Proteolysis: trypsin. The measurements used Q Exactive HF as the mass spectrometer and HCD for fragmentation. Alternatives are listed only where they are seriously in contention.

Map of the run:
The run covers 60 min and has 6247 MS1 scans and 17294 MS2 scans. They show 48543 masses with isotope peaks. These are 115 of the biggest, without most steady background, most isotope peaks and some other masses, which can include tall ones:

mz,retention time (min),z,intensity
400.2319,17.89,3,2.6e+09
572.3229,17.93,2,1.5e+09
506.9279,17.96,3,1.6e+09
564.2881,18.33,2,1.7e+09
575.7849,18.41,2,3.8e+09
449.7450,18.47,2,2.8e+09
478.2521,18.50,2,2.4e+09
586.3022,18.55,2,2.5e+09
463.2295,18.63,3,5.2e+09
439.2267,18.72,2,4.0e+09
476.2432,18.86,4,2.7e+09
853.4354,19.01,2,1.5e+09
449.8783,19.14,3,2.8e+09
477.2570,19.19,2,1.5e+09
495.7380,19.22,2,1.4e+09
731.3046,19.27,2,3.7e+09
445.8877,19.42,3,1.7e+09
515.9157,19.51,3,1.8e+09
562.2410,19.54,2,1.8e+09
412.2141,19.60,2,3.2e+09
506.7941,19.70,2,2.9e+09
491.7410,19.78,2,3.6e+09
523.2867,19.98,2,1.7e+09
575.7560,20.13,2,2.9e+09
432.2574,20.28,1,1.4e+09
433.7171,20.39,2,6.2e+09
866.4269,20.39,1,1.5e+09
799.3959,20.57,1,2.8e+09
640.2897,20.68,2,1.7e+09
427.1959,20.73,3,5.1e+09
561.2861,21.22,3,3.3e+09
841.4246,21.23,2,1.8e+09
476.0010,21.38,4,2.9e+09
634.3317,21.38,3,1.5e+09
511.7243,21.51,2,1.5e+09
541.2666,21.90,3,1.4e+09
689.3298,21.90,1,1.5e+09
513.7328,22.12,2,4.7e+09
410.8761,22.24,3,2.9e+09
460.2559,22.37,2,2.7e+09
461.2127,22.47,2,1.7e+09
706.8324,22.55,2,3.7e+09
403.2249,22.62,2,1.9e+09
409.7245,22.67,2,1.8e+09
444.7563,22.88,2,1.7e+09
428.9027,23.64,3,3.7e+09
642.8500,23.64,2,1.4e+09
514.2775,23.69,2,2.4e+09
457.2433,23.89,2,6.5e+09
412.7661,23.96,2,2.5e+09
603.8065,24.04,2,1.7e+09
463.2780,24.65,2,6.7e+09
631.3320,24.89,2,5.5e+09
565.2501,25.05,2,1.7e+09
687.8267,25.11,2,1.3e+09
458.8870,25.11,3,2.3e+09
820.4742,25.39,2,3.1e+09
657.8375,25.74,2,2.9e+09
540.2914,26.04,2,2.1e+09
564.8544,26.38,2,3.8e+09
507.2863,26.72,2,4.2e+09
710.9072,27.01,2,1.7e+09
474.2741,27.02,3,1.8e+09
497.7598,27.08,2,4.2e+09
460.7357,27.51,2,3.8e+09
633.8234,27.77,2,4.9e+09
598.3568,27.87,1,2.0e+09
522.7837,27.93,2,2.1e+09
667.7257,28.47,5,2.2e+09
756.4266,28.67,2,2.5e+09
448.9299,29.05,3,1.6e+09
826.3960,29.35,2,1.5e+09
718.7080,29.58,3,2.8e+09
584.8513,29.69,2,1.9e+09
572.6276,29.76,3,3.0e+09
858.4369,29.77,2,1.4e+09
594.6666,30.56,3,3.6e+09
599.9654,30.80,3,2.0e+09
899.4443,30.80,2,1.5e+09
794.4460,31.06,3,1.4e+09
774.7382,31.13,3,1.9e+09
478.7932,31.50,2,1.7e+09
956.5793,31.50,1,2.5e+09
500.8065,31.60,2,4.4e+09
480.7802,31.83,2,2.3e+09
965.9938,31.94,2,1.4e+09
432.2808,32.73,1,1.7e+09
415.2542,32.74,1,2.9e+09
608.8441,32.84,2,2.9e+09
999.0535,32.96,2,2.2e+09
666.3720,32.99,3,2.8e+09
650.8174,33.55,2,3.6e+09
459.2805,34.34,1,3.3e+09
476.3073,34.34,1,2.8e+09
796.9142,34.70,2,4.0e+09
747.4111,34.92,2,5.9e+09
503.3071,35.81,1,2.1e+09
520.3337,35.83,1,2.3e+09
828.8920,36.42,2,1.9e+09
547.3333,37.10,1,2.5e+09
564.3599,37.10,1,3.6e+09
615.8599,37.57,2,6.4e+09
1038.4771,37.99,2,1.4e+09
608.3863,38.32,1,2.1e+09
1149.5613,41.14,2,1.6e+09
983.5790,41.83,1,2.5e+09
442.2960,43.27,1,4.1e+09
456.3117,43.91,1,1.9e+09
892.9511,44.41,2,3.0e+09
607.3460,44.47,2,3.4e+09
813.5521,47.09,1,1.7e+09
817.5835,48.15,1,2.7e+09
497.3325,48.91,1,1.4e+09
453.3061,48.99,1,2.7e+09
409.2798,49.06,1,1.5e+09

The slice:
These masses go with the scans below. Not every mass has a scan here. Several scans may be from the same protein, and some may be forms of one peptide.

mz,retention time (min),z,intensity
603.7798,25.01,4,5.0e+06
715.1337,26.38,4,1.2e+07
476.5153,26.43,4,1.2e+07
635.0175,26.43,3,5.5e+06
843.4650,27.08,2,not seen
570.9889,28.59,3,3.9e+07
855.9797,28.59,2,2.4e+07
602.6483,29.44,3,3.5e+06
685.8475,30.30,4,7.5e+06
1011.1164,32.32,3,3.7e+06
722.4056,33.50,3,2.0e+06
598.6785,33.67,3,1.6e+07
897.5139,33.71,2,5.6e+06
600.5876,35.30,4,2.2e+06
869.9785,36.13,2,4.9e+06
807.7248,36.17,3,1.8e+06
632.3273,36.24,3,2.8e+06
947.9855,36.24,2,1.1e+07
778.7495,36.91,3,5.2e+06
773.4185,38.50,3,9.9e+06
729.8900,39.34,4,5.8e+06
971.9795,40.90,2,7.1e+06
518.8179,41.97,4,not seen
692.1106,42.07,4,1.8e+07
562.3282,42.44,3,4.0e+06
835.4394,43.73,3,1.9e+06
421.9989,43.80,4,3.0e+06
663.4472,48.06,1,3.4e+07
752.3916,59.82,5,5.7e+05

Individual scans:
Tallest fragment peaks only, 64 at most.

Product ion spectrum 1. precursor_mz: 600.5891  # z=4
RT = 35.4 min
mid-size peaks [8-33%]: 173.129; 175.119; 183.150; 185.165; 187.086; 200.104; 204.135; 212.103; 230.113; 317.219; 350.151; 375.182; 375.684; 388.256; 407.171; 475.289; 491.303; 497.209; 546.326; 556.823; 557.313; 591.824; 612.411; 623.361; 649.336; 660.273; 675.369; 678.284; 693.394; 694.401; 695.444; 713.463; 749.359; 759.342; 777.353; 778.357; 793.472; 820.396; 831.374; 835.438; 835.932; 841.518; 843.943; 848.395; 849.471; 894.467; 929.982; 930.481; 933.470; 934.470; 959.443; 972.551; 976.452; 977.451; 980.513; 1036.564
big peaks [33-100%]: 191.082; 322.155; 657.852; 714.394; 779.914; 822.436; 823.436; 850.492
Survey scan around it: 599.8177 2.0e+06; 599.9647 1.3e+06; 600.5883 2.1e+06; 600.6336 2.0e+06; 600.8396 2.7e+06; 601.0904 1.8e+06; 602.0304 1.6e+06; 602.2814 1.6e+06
Assignment: KVVITATQMLDSMIKNPRPTR
Estimated confidence: 0.99
Fragment assignments:
657.852,y11 2+
714.394,y12 2+
779.914,y13 2+
841.518,b8
980.513,y17 2+
612.411,b6
175.119,y1
972.551,b9
843.943,y14 2+
491.303,y8 2+
835.932,y14-NH3 2+ M+1
556.823,y9 2+
894.467,y15 2+
649.336,y11-NH3 2+
835.438,y14-NH3 2+
930.481,y16 2+ M+1
713.463,b7
695.444,b7-H2O
929.982,y16 2+
Further peaks fit a co-eluting peptide: EGGRDYVAQFEASALGK (3+), giving y2 204.135, y3 317.219, y4 388.256, y5 475.289, y6 546.326, y7 675.369, b6 678.284, b7 777.353, y8 822.436, b8 848.395, b9 976.452

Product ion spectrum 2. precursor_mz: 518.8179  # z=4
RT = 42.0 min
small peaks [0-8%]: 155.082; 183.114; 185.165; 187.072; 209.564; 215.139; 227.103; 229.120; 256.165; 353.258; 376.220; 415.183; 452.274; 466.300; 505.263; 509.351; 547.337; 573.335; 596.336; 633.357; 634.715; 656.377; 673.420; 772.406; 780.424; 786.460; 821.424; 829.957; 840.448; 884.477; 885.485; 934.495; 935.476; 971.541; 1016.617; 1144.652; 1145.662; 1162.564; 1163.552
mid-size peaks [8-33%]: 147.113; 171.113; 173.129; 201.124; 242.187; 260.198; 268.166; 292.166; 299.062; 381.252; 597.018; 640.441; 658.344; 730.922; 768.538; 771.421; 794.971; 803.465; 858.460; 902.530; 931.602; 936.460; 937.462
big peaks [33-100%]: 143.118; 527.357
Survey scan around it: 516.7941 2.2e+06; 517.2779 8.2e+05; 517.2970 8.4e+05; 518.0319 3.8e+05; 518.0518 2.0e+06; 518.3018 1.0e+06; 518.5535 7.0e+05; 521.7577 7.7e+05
Assignment: AVISLKDVDSIYKIPGLLK
Estimated confidence: 0.99
Fragment assignments:
143.118,a2
527.357,y5
171.113,b2
640.441,y6
147.113,y1
931.602,y8
173.129,int IS-CO
268.166,int IPG
768.538,y7
242.187,y2-H2O
201.124,int IS
794.971,y14 2+
381.252,int IPGL
260.198,y2
730.922,y13 2+
292.166,int YK
597.018,y16 3+
634.715,y17 3+
155.082,int PG
466.300,y8 2+
183.114,int IS-H2O
786.460,y14-NH3 2+

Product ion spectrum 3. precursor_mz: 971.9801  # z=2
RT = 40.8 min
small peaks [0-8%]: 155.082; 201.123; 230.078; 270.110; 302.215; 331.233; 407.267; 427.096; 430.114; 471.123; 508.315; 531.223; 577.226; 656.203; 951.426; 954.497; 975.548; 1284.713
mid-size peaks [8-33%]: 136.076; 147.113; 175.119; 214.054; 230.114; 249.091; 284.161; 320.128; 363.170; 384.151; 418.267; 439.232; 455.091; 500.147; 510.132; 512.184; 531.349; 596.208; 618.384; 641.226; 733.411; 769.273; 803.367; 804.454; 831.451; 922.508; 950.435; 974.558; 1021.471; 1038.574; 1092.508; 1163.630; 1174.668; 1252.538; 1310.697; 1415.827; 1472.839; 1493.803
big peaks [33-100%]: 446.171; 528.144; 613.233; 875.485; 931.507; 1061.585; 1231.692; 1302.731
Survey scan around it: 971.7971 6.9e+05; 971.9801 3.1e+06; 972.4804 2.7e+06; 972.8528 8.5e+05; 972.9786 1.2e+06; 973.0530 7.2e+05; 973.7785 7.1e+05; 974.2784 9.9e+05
Assignment: TM[+15.9949]AC[+47.9847]GIAGLSVAADSLSAIK
Estimated confidence: 0.90
Fragment assignments:
1302.731,y14
528.144,b5
1061.585,y11
1231.692,y13
875.485,y9
613.233,a6
320.128,b3
618.384,y6
418.267,y4
804.454,y8
249.091,b2
974.558,y10
641.226,b6
733.411,y7
1174.668,y12
147.113,y1
1472.839,y16
1415.827,y15
500.147,a5
510.132,b5-H2O
531.349,y5
331.233,y3
471.123,b4
201.123,int LS
1284.713,y14-H2O
427.096,int M[+15.9949]AC[+47.9847]G
577.226,b6-CH4SO

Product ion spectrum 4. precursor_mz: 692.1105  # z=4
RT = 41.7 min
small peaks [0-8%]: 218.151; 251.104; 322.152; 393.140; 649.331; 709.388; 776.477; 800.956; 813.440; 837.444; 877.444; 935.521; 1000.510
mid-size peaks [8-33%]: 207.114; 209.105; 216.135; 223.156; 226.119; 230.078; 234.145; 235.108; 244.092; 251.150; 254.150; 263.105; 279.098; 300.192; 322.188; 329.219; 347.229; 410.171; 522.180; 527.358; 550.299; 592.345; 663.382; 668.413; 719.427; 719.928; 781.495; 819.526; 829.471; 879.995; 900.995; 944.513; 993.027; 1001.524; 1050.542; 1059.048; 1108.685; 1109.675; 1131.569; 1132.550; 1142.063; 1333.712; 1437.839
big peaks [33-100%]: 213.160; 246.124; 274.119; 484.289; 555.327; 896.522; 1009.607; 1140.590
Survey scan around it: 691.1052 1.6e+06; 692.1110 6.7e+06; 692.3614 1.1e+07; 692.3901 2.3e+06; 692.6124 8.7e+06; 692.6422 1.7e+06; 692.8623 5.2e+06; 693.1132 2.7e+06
Assignment: LVSWYDNETGYSNKVLDLIAHISK
Estimated confidence: 0.99
Fragment assignments:
246.124,int SW-CO
274.119,int SW
213.160,b2
555.327,y5
1009.607,y9
896.522,y8
1140.590,y20 2+
484.289,y4
879.995,y16 2+
781.495,y7
1108.685,y10
668.413,y6
1059.048,y19 2+
829.471,y15 2+
216.135,y2-H2O
347.229,y3
234.145,y2
322.188,int IAH
300.192,b3
1437.839,y13
329.219,y3-H2O
251.150,int HI
1050.542,y19-NH3 2+
209.105,int AH
944.513,y17 2+
223.156,int HI-CO
1131.569,y20-H2O 2+
279.098,int YD
230.078,int DN
719.928,y13 2+ M+1
719.427,y13 2+
522.180,int YDNE
244.092,int NE
993.027,y18-NH3 2+
393.140,int YDN
649.331,b5
251.104,int YS
800.956,y14 2+

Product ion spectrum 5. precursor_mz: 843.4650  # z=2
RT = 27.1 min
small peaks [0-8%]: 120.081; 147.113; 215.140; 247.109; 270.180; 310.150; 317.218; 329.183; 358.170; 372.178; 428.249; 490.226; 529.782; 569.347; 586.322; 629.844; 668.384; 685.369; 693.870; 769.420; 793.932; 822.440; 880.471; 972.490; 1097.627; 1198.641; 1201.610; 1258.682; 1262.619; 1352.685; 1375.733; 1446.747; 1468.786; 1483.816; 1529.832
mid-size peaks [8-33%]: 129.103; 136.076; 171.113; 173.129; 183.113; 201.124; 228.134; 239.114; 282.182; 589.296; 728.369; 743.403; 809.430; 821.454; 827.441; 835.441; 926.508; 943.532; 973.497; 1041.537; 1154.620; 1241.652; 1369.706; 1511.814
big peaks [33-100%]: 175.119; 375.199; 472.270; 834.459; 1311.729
Assignment: VTVQSLDVVRVDAER
Estimated confidence: 0.99
Fragment assignments:
375.199,y3
1311.729,b12
472.270,y8 2+
175.119,y1
834.459,precursor-H2O 2+
1511.814,b14
1241.652,y11-NH3
1041.537,y9-NH3
201.124,b2
743.403,b7
943.532,y8
282.182,b3-H2O
827.441,y7-NH3
728.369,y6-NH3
1369.706,y12-NH3
173.129,a2
926.508,y8-NH3
1154.620,y10-NH3
589.296,y5
228.134,int VQ
183.113,b2-H2O
793.932,y14 2+
490.226,y4
1483.816,a14
693.870,y12 2+
329.183,int TVQ
685.369,y12-NH3 2+
1468.786,y13-NH3
529.782,y9 2+
428.249,b4
1258.682,y11
358.170,y3-NH3
1097.627,b10
629.844,y11 2+
586.322,y10 2+

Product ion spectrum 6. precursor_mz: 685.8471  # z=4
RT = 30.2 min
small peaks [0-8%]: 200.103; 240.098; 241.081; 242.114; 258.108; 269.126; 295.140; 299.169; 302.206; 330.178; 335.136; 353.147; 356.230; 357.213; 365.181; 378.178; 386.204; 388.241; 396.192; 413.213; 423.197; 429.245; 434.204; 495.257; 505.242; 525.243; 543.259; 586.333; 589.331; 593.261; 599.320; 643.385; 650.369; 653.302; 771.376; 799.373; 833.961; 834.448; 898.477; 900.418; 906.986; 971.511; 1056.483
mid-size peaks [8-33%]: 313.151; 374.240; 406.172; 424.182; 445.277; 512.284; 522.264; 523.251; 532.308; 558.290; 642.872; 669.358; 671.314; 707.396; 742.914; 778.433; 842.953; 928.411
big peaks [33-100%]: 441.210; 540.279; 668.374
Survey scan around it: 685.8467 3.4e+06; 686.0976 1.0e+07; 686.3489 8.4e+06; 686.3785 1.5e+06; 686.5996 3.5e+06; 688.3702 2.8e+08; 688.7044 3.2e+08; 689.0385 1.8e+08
Assignment: ERQEQQEQEAAELQAVTAIAEGRR
Estimated confidence: 0.90
Fragment assignments:
778.433,y15 2+
742.914,y14 2+
842.953,y16 2+
642.872,y12 2+
707.396,y13 2+
671.314,b5
928.411,b7
799.373,b6
906.986,y17 2+
586.333,y11 2+
357.213,int TAIA
543.259,b4
240.098,int AEG-H2O
898.477,y17-NH3 2+
258.108,int AEG
833.961,y16-H2O 2+
834.448,y16-NH3 2+
971.511,y18 2+
771.376,a6
525.243,b4-H2O
653.302,b5-H2O
900.418,a7
388.241,y3
269.126,b2-NH3
1056.483,b8
593.261,b9 2+

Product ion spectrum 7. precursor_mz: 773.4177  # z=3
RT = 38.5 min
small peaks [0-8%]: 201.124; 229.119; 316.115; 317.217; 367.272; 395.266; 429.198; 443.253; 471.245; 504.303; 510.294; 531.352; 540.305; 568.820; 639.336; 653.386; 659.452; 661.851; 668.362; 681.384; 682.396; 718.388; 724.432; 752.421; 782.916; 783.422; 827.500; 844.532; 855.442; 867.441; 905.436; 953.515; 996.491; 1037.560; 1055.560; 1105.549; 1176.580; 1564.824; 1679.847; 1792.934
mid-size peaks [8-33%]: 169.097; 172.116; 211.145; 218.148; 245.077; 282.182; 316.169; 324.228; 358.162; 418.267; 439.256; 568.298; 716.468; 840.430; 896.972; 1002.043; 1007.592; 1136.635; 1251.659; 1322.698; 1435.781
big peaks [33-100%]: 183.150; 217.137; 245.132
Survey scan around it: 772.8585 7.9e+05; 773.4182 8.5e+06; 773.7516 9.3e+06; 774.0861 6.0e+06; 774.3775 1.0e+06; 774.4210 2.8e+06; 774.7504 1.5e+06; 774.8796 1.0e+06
Assignment: MIAPILDEIADEYQGKLTVAK
Estimated confidence: 0.99
Fragment assignments:
217.137,a2
245.132,b2
183.150,int PI-CO
1322.698,y12
211.145,int PI
896.972,y16 2+
1251.659,y11
716.468,y7
358.162,int LDE
568.298,int PILDE
439.256,int PILD
1007.592,y9
169.097,int AP
1002.043,y18 2+
218.148,y2
316.169,b3
840.430,y15 2+
282.182,int IAP
1136.635,y10
245.077,int DE
324.228,int PIL
418.267,y4
1435.781,y13
1679.847,y15
668.362,y18 3+
531.352,y5
681.384,int PILDEI
844.532,y8
1037.560,y19 2+
317.217,y3
953.515,y17 2+
661.851,y12 2+
1564.824,y14
229.119,int LD
718.388,y13 2+
471.245,int ILDE
827.500,y8-NH3
1792.934,y16
429.198,int DEIA
395.266,int IAPI
783.422,y14 2+ M+1
782.916,y14 2+
201.124,y2-NH3
659.452,y6
504.303,y9 2+
568.820,y10 2+
316.115,int ADE

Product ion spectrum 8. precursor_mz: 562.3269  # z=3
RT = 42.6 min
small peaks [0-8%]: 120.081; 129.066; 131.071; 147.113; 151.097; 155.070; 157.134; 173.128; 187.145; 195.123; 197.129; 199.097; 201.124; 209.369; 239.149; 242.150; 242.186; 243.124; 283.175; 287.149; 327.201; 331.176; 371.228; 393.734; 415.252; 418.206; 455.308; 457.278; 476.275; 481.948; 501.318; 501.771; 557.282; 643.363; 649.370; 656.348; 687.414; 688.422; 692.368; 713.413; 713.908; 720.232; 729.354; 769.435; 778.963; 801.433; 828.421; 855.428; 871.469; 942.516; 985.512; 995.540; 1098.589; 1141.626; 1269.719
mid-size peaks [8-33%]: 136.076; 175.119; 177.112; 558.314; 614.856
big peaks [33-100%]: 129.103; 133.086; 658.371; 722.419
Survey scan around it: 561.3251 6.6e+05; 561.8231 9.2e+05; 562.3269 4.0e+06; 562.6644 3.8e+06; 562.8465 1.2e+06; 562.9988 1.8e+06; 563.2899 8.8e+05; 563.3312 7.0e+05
Assignment: GALKSILSELVRQDR
Estimated confidence: 0.99
Fragment assignments:
658.371,y11 2+
722.419,y12 2+
614.856,y10 2+
175.119,y1
558.314,y9 2+
177.112,b4-NH3 2+
778.963,y13 2+
501.771,y8 2+
173.128,int SI-CO
649.370,y11-H2O 2+
201.124,int SI
242.186,int LK
713.908,y12-NH3 2+
481.948,y12 3+
985.512,y8-NH3
393.734,y6 2+
656.348,y5-NH3
769.435,y6-NH3
1098.589,y9-NH3
557.282,y4-NH3
713.413,y12-H2O 2+
129.066,b2
418.206,y3
457.278,b5
242.150,b3

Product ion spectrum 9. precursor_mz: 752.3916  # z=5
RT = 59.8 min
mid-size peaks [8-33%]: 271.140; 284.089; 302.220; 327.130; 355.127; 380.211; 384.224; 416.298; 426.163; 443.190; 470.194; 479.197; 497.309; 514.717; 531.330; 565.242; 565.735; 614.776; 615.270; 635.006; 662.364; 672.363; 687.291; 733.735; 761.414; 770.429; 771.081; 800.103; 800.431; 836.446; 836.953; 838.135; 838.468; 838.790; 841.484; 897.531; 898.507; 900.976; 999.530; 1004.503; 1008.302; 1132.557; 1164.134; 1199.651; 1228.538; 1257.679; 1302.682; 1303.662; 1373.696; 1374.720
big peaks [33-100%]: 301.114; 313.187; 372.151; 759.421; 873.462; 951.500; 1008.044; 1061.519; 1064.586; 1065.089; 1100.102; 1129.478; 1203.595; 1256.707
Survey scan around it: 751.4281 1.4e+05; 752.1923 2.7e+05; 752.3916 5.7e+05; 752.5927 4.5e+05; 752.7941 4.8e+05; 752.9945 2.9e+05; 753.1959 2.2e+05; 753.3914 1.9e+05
Assignment: ANDAAGDGTTTATVLAQAIITEGLKAVAAGMNPMDLKR as its M+1 isotope
Estimated confidence: 0.99
Fragment assignments:
759.421,y6
1008.044,y19 2+
951.500,y18 2+
301.114,b3
1100.102,y21 2+
1065.089,y20 2+ M+1
1203.595,y11
1061.519,y9
873.462,y7
1129.478,b13-H2O
1064.586,y20 2+
313.187,int LAQ
372.151,b4
380.211,y6 2+
355.127,b4-NH3
271.140,int AQA
384.224,int LAQA
1199.651,y23 2+
1373.696,y13
443.190,b5
1132.557,y10
800.431,y23 3+ M+1
416.298,y3
1004.503,y8
836.953,y16 2+ M+1
900.976,y17 2+
672.363,y19 3+
1164.134,y22 2+
531.330,y4
999.530,y19-NH3 2+
836.446,y16 2+
1228.538,b14-H2O
800.103,y23 3+
662.364,y5
426.163,b5-NH3
284.089,b3-NH3
733.735,y21 3+

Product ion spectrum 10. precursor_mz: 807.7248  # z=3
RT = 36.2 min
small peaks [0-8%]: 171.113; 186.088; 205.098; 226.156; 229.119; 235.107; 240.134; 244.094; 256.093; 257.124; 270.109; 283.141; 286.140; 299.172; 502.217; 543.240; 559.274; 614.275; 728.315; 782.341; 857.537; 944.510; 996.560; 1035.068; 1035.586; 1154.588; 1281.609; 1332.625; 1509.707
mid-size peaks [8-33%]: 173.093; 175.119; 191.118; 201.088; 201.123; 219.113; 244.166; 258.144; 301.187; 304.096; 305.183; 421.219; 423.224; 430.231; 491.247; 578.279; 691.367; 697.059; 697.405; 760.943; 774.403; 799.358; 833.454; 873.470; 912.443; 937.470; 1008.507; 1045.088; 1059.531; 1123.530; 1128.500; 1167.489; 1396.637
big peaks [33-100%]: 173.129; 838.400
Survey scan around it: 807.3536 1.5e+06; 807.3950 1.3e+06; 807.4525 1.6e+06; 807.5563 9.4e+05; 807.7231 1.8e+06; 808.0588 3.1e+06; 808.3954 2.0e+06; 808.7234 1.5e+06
Assignment: AEAGDVANAIIDGTDAVM[+15.9949]LSGESAK
Estimated confidence: 0.99
Fragment assignments:
838.400,y8
691.367,y7
578.279,y6
201.123,y2-NH3
774.403,y8-CH4SO
201.088,b2
799.358,b9
937.470,y9
491.247,y5
173.093,a2
258.144,int LSG
912.443,b10
1008.507,y10
305.183,y3
1123.530,y11
1396.637,y14
873.470,y9-CH4SO
1059.531,y11-CH4SO
782.341,b9-NH3
240.134,int LSG-H2O
543.240,b6
299.172,int NAI
1281.609,y13
728.315,b8
244.094,int AGD
1509.707,y15
944.510,y10-CH4SO
286.140,int DVA
1332.625,y14-CH4SO
257.124,int ANA
614.275,b7

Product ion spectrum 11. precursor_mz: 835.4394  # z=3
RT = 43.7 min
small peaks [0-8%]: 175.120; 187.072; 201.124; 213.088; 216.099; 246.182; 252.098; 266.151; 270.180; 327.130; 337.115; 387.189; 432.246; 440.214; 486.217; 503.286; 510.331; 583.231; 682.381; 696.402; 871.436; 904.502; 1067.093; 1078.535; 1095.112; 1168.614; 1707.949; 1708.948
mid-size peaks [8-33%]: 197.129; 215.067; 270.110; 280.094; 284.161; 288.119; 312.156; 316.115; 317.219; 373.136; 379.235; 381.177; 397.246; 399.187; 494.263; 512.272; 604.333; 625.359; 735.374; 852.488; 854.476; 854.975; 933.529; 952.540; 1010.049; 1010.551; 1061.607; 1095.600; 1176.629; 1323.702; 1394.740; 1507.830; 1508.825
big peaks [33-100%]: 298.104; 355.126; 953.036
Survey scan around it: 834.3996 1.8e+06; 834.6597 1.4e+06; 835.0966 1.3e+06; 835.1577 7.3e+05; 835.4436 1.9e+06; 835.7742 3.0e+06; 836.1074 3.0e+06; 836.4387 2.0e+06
Assignment: [+27.9949]-DATGIDPVSLIAFDKVVMTADAVK
Estimated confidence: 0.85
Alternatives: none of these 0.15
Fragment assignments:
355.126,b4-H2O
298.104,b3-H2O
953.036,y18 2+ M+1
373.136,b4
1394.740,y13
1010.551,y19 2+ M+1
952.540,y18 2+
1323.702,y12
1010.049,y19 2+
1508.825,y14 M+1
316.115,b3
215.067,b2
854.975,y16 2+ M+1
1507.830,y14
284.161,int PVS
1176.629,y11
735.374,y7
397.246,int PVSL
197.129,int PV
1061.607,y10
317.219,y3
604.333,y6
312.156,int DPV
854.476,y16 2+
288.119,a3
399.187,int DPVS
1708.948,y16 M+1
246.182,y2
387.189,int TGID
510.331,int PVSLI
201.124,int SL
266.151,int PVS-H2O
1707.949,y16
503.286,y5
432.246,y4
486.217,b5
213.088,int DP
187.072,a2

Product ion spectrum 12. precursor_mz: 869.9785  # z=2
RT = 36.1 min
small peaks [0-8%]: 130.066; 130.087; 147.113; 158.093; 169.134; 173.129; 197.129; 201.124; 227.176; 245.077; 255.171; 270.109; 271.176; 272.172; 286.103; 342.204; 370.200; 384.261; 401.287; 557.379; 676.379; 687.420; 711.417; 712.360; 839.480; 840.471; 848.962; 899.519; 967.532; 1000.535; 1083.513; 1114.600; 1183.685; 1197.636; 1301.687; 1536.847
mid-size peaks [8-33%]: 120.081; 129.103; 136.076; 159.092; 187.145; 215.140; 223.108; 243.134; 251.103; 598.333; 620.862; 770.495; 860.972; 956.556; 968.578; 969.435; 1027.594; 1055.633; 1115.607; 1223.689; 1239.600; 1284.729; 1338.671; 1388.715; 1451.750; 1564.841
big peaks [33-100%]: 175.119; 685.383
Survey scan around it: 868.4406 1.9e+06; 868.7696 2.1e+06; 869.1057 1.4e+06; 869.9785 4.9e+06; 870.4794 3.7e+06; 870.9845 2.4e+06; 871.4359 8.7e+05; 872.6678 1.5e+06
Assignment: [+27.9949]-LLDEGRAGENVGVLLR
Estimated confidence: 0.70
Alternatives: none of these 0.30
Fragment assignments:
685.383,y13 2+
175.119,y1
620.862,y12 2+
1027.594,y10
956.556,y9
860.972,precursor-H2O 2+
1338.671,b13
1239.600,b12
1564.841,b15
770.495,y7
1223.689,y12-NH3
1451.750,b14
712.360,b6
271.176,y2-NH3
557.379,y5
255.171,b2
370.200,b3
158.093,y1-NH3
1536.847,a15
342.204,a3
384.261,y3-NH3
1083.513,b10
1183.685,y11
676.379,y13-H2O 2+
245.077,int DE
401.287,y3
227.176,a2

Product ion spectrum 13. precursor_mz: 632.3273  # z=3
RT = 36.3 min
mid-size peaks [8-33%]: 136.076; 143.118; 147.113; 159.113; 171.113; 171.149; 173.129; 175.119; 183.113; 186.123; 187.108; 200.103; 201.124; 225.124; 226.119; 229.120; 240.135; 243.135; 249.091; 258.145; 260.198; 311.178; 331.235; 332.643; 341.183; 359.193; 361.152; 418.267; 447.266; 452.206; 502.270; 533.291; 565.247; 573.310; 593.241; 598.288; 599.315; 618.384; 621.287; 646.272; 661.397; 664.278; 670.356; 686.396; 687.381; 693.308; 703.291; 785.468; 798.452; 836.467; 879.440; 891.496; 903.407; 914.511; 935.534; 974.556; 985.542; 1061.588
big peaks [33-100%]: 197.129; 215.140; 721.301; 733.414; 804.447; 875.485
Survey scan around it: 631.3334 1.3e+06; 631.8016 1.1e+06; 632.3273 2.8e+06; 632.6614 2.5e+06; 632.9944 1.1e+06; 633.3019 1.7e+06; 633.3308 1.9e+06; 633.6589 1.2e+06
Compared with scan 3, the neutral mass is about 47.99 Da lighter. Shared peaks include scan 3's y3, y4, y6, y7, y8, y9, y10 and y11. Shifted by that mass: that scan's b6 to 593.241.
Assignment: TM[+15.9949]ACGIAGLSVAADSLSAIK
Estimated confidence: 0.99
Fragment assignments:
875.485,y9
804.447,y8
721.301,b8
733.414,y7
240.135,int GLS-H2O
903.407,b10-H2O
593.241,b6
147.113,y1
703.291,b8-H2O
418.267,y4
201.124,y4-NH3 2+
159.113,int SV-CO
1061.588,y11
618.384,y6
664.278,b7
974.556,y10
258.145,int GLS
143.118,int GI-CO
171.113,int GI
646.272,b7-H2O
359.193,int SLSA
249.091,b2
260.198,y2
331.235,y3
565.247,a6
187.108,int SV
693.308,a8

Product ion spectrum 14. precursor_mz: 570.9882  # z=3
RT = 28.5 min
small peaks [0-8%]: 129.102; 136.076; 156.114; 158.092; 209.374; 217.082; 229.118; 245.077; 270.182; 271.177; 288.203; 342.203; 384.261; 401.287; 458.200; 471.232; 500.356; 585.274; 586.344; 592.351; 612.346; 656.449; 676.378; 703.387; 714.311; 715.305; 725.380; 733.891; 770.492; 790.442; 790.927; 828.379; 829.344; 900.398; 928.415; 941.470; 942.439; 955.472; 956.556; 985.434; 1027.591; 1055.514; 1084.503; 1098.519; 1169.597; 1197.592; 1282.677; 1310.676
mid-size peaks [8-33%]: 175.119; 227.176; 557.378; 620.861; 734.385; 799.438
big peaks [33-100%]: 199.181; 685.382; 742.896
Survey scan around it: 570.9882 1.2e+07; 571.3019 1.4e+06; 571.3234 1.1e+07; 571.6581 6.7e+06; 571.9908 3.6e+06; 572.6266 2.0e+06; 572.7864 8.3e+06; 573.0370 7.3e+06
Assignment: LLDEGRAGENVGVLLR
Estimated confidence: 0.99
Fragment assignments:
742.896,y14 2+
199.181,a2
685.382,y13 2+
799.438,y15 2+
557.378,y5
620.861,y12 2+
175.119,y1
734.385,y14-NH3 2+
227.176,b2
1027.591,y10
1055.514,b10
401.287,y3
770.492,y7
676.378,y13-H2O 2+
956.556,y9
656.449,y6
271.177,y2-NH3
500.356,y4
733.891,y14-H2O 2+
941.470,b9
1310.676,b13
384.261,y3-NH3
790.927,y15-NH3 2+
288.203,y2
245.077,int DE
342.203,b3
458.200,int DEGR
1282.677,a13
158.092,y1-NH3
270.182,int GVL
229.118,int LD
217.082,int DE-CO
612.346,y12-NH3 2+
592.351,y11 2+

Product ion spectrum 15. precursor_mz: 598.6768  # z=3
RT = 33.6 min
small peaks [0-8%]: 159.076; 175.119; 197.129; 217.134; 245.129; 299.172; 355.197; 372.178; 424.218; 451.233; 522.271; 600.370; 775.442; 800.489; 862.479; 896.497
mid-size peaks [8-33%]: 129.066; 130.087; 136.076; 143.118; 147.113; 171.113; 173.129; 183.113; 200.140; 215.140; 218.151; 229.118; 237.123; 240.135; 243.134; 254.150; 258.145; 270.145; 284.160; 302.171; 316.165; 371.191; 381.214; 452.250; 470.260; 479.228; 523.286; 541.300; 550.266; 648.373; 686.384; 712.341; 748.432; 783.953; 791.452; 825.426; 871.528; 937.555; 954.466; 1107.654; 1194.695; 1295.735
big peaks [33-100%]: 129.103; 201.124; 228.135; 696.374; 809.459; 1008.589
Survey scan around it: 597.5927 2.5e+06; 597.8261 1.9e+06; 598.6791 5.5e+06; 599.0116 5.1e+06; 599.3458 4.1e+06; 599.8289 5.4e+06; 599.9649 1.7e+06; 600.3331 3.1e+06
Assignment: GAVASLTSVAKLPFAYAK
Estimated confidence: 0.99
Fragment assignments:
696.374,y6
1008.589,y9
201.124,y2-NH3
228.135,b3
129.103,y1-H2O
809.459,y7
136.076,imm(Y)
937.555,y8
218.151,y2
147.113,y1
748.432,y14 2+
215.140,int LT
143.118,int AV-CO
1194.695,y11
452.250,y4
783.953,y15 2+
171.113,int AV
381.214,y3
200.140,a3
648.373,y12 2+
130.087,y1-NH3
316.165,int PFA
1295.735,y12
129.066,b2
1107.654,y10
284.160,int SLT-H2O
479.228,int PFAY
550.266,int PFAYA
240.135,int VAS-H2O
258.145,int VAS
302.171,int SLT
245.129,int PF
299.172,b4
197.129,int LT-H2O
775.442,y15-NH3 2+
217.134,int PF-CO
159.076,int AS

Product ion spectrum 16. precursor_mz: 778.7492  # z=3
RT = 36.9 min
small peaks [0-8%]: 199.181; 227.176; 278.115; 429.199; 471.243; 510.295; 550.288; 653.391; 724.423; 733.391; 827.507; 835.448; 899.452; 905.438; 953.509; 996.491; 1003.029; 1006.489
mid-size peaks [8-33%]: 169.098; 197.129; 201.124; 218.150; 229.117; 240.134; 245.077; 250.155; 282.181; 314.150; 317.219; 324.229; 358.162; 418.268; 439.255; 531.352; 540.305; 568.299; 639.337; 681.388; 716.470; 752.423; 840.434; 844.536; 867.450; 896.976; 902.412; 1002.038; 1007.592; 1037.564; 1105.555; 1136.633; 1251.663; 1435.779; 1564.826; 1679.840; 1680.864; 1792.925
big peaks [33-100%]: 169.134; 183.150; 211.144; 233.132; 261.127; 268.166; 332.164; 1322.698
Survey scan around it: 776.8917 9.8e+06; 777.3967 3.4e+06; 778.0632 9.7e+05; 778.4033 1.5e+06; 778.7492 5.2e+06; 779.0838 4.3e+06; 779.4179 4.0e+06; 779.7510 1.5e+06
Relative to scan 7, the neutral mass is about 15.99 Da heavier. The peaks in common include that scan's y14, y15, y15 2+, y16, y16 2+, y17 2+, y18 2+ and y19 2+. Moved by the same mass: scan 7's b2 to 261.127, b3 to 332.164.
Assignment: M[+15.9949]IAPILDEIADEYQGKLTVAK
Estimated confidence: 0.99
Fragment assignments:
233.132,a2
332.164,b3
261.127,b2
1322.698,y12
183.150,int PI-CO
268.166,b3-CH4SO
211.144,int PI
1251.663,y11
1002.038,y18 2+
568.299,int PILDE
439.255,int PILD
197.129,b2-CH4SO
716.470,y7
1007.592,y9
218.150,y2
896.976,y16 2+
1435.779,y13
358.162,int LDE
1136.633,y10
418.268,y4
324.229,int PIL
1679.840,y15
245.077,int DE
681.388,int PILDEI
1037.564,y19 2+
531.352,y5
844.536,y8
1564.826,y14
1792.925,y16
282.181,int IAP
169.098,int AP
840.434,y15 2+
314.150,b3-H2O
317.219,y3
201.124,y2-NH3
229.117,int LD
199.181,int IL-CO
471.243,int ILDE
227.176,int IL
827.507,y8-NH3
429.199,int DEIA
899.452,b8
953.509,y17 2+

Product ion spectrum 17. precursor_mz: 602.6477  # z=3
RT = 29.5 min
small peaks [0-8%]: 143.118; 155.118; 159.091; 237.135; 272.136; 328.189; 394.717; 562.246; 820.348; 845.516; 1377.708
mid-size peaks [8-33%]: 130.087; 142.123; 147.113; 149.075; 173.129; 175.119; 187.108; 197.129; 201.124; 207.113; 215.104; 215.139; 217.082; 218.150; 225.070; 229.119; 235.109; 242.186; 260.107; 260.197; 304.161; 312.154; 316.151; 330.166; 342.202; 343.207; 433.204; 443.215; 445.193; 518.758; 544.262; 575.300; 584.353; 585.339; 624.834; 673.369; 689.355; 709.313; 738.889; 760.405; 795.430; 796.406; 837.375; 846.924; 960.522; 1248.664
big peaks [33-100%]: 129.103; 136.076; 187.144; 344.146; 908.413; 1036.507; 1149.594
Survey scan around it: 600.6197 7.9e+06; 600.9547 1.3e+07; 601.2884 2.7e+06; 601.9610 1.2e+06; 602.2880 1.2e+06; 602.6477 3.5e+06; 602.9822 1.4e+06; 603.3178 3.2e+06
Assignment: no reliable match

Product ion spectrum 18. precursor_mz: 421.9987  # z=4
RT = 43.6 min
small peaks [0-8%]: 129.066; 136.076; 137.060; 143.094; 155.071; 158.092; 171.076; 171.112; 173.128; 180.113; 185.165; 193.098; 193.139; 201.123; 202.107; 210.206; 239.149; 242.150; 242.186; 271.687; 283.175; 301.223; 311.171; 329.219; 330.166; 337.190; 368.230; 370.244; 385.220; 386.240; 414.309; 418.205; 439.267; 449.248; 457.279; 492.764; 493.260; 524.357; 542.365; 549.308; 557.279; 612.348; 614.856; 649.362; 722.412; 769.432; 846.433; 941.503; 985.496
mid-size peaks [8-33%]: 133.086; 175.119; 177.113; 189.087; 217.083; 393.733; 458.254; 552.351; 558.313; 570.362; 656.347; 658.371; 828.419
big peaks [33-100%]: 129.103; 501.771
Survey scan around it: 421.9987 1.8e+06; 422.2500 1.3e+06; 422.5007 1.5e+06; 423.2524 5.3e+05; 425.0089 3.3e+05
Same neutral mass as scan 8, at another charge. Shared peaks include scan 8's y1, y3, y6 2+, y8 2+, y9 2+, y10 2+, y11 2+ and y12 2+.
Assignment: GALKSILSELVRQDR
Estimated confidence: 0.99
Fragment assignments:
501.771,y8 2+
175.119,y1
393.733,y6 2+
558.313,y9 2+
458.254,y7 2+
658.371,y11 2+
570.362,b6
217.083,int SE
552.351,b6-H2O
656.347,y5-NH3
189.087,int SE-CO
177.113,b4-NH3 2+
557.279,y4-NH3
769.432,y6-NH3
649.362,y11-H2O 2+
242.186,int LK
457.279,b5
439.267,b5-H2O
173.128,int SI-CO
337.190,y5 2+
129.066,b2
330.166,int LSE
418.205,y3
449.248,y7-H2O 2+
493.260,y8-NH3 2+
549.308,y9-H2O 2+
614.856,y10 2+
370.244,b4
542.365,a6
201.123,int SI
492.764,y8-H2O 2+
329.219,int LKS
385.220,y6-NH3 2+
242.150,b3
158.092,y1-NH3
722.412,y12 2+

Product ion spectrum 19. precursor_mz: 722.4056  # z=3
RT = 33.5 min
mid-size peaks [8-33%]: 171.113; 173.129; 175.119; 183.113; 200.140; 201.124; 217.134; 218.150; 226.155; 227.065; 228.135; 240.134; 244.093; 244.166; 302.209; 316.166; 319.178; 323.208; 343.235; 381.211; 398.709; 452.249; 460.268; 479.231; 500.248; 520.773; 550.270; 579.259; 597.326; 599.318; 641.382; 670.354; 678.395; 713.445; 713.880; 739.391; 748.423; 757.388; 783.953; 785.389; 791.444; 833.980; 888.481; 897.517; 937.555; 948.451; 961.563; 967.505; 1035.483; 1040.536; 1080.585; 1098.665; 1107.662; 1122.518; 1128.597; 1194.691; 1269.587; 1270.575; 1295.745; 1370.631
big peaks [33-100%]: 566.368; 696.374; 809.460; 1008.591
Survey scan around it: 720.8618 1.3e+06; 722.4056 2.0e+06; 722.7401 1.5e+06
Against scan 15, the neutral mass is about 371.19 Da heavier. Recurring here: that scan's y6, y7, y8, y9, y10, y11, y12 and y14 2+. Moved by the same mass: that scan's b2 to 500.248 (b5 here), b3 to 599.318 (b6 here), b4 to 670.354 (b7 here).
Assignment: DQKGAVASLTSVAKLPFAYAK
Estimated confidence: 0.99
Fragment assignments:
696.374,y6
1008.591,y9
809.460,y7
937.555,y8
897.517,y18 2+
244.093,b2
200.140,y2-H2O
1295.745,y12
1194.691,y11
961.563,y19 2+
218.150,y2
381.211,y3
201.124,y2-NH3
783.953,b16 2+
599.318,b6
757.388,b8
1107.662,y10
228.135,int GAV
227.065,b2-NH3
641.382,y19 3+
316.166,int PFA
452.249,y4
748.423,y14 2+
550.270,int PFAYA
500.248,b5
670.354,b7
520.773,b11-H2O 2+
1040.536,b11-H2O
171.113,int AV
479.231,int PFAY

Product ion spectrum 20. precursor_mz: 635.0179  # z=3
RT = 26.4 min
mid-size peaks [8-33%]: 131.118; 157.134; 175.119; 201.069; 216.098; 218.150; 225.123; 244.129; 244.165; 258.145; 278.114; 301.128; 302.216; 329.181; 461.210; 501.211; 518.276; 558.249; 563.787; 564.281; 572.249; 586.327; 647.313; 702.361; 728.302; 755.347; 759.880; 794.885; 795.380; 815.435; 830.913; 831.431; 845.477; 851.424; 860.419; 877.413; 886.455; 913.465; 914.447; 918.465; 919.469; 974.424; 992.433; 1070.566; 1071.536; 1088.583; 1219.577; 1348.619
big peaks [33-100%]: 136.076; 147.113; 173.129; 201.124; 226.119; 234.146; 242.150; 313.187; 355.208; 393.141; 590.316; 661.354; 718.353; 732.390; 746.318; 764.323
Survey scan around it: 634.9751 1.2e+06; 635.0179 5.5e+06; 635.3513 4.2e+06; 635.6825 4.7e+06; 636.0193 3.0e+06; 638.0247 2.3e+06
Assignment: MNKSQLIDKIAAGADISK
Estimated confidence: 0.99
Fragment assignments:
732.390,y8
661.354,y7
147.113,y1
234.146,y2
313.187,int IAAG
590.316,y6
845.477,y9
702.361,b6
815.435,b7
258.145,y5-H2O 2+
1088.583,y11
572.249,b5-NH3
586.327,b10 2+
329.181,int SQL

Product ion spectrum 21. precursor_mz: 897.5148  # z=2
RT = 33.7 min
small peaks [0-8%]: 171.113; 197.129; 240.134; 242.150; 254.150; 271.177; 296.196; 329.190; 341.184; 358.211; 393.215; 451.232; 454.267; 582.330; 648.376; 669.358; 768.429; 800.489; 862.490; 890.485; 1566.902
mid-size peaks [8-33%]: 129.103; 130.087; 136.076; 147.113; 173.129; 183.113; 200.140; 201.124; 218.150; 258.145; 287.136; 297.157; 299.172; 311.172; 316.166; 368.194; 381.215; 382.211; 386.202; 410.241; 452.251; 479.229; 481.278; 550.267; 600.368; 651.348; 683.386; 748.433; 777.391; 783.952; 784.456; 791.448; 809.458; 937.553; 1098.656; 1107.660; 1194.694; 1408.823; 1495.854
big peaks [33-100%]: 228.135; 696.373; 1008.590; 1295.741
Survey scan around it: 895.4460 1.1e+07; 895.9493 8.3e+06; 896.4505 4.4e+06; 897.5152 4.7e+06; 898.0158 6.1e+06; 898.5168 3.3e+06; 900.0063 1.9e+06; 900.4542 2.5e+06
Same neutral mass as scan 15, in a different charge state and at about the same time. Shared peaks include that scan's y8, y9, y10, y11, y12, y12 2+, y14 2+ and y15 2+.
Assignment: GAVASLTSVAKLPFAYAK
Estimated confidence: 0.99
Fragment assignments:
696.373,y6
228.135,b3
1008.590,y9
1295.741,y12
809.458,y7
1194.694,y11
129.103,y1-H2O
937.553,y8
218.150,y2
381.215,y3
147.113,y1
1107.660,y10
452.251,y4
136.076,imm(Y)
386.202,b5
299.172,b4
1098.656,b12
1495.854,y14
316.166,int PFA
368.194,b5-H2O
200.140,a3
1408.823,y13
201.124,y2-NH3
130.087,y1-NH3
481.278,b6-H2O
784.456,y15 2+ M+1
479.229,int PFAY
550.267,int PFAYA
783.952,y15 2+
748.433,y14 2+
258.145,int VAS
648.376,y12 2+
358.211,a5
768.429,b9-H2O
582.330,b7-H2O
669.358,b8-H2O
271.177,a4
1566.902,y15
240.134,int VAS-H2O
171.113,int AV
242.150,int AVA

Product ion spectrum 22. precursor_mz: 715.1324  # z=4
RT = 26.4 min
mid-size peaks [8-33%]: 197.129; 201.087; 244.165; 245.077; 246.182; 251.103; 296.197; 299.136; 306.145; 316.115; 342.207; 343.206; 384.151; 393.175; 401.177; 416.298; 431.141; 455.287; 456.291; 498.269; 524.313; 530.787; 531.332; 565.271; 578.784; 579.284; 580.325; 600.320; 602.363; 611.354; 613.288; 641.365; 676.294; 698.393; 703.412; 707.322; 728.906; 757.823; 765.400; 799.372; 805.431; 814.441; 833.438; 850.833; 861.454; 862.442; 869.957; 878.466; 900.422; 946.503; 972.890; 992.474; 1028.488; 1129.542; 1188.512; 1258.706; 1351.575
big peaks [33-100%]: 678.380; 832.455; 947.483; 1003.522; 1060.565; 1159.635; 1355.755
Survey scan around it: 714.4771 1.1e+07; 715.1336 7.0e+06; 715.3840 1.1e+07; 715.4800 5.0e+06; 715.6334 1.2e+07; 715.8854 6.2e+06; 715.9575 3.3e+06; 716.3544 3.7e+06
Assignment: no confident match

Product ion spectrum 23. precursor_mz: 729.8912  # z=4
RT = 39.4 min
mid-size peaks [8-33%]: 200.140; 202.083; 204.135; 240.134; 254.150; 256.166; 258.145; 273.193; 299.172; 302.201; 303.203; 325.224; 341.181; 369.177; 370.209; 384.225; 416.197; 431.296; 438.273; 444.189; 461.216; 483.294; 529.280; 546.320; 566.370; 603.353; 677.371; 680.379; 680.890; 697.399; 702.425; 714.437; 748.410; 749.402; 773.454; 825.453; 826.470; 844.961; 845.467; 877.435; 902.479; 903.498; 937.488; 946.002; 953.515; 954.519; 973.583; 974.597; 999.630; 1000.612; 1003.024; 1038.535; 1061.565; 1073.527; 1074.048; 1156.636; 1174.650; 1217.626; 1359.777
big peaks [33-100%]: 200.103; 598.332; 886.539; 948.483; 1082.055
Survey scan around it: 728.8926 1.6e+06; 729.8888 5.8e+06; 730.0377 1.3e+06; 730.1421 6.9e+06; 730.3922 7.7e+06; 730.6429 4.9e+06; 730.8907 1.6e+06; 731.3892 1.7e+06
Assignment: AIAQVGTISANSDETVGKLIAEAMDKVGK
Estimated confidence: 0.99
Fragment assignments:
200.103,int AQ
1082.055,y21 2+
948.483,y9
1003.024,y19 2+
748.410,y7
256.166,b3
1061.565,y10
1038.535,y20 2+
1174.650,y11
202.083,int NS
877.435,y8
1359.777,y13
384.225,b4
299.172,int AQV
431.296,y4
677.371,y6
946.002,y18 2+
1073.527,y21-NH3 2+
902.479,y17 2+
1217.626,y24 2+
303.203,y3
845.467,y16 2+ M+1
546.320,y5
937.488,y18-NH3 2+
204.135,y2
483.294,b5
844.961,y16 2+
258.145,int VGT
1156.636,y11-H2O
680.379,y13 2+
240.134,int VGT-H2O

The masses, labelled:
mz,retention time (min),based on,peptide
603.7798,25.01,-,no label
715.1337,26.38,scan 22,no label
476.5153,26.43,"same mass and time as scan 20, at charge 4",MNKSQLIDKIAAGADISK
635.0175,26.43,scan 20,MNKSQLIDKIAAGADISK
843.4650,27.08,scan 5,VTVQSLDVVRVDAER
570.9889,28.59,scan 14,LLDEGRAGENVGVLLR
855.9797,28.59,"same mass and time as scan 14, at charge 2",LLDEGRAGENVGVLLR
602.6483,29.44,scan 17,no label
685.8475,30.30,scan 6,ERQEQQEQEAAELQAVTAIAEGRR
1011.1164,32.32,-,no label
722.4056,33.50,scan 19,DQKGAVASLTSVAKLPFAYAK
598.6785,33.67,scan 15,GAVASLTSVAKLPFAYAK
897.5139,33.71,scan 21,GAVASLTSVAKLPFAYAK
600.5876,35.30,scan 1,KVVITATQMLDSMIKNPRPTR
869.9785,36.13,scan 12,[+27.9949]-LLDEGRAGENVGVLLR (uncertain)
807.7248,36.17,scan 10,AEAGDVANAIIDGTDAVM[+15.9949]LSGESAK
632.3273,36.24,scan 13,TM[+15.9949]ACGIAGLSVAADSLSAIK
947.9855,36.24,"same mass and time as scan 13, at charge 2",TM[+15.9949]ACGIAGLSVAADSLSAIK
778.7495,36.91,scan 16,M[+15.9949]IAPILDEIADEYQGKLTVAK
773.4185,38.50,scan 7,MIAPILDEIADEYQGKLTVAK
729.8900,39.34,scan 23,AIAQVGTISANSDETVGKLIAEAMDKVGK
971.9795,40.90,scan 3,TM[+15.9949]AC[+47.9847]GIAGLSVAADSLSAIK
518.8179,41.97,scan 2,AVISLKDVDSIYKIPGLLK
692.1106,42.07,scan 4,LVSWYDNETGYSNKVLDLIAHISK
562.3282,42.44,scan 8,GALKSILSELVRQDR
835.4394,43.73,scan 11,[+27.9949]-DATGIDPVSLIAFDKVVMTADAVK
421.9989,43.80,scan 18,GALKSILSELVRQDR
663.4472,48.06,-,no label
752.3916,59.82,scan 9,ANDAAGDGTTTATVLAQAIITEGLKAVAAGMNPMDLKR as its M+1 isotope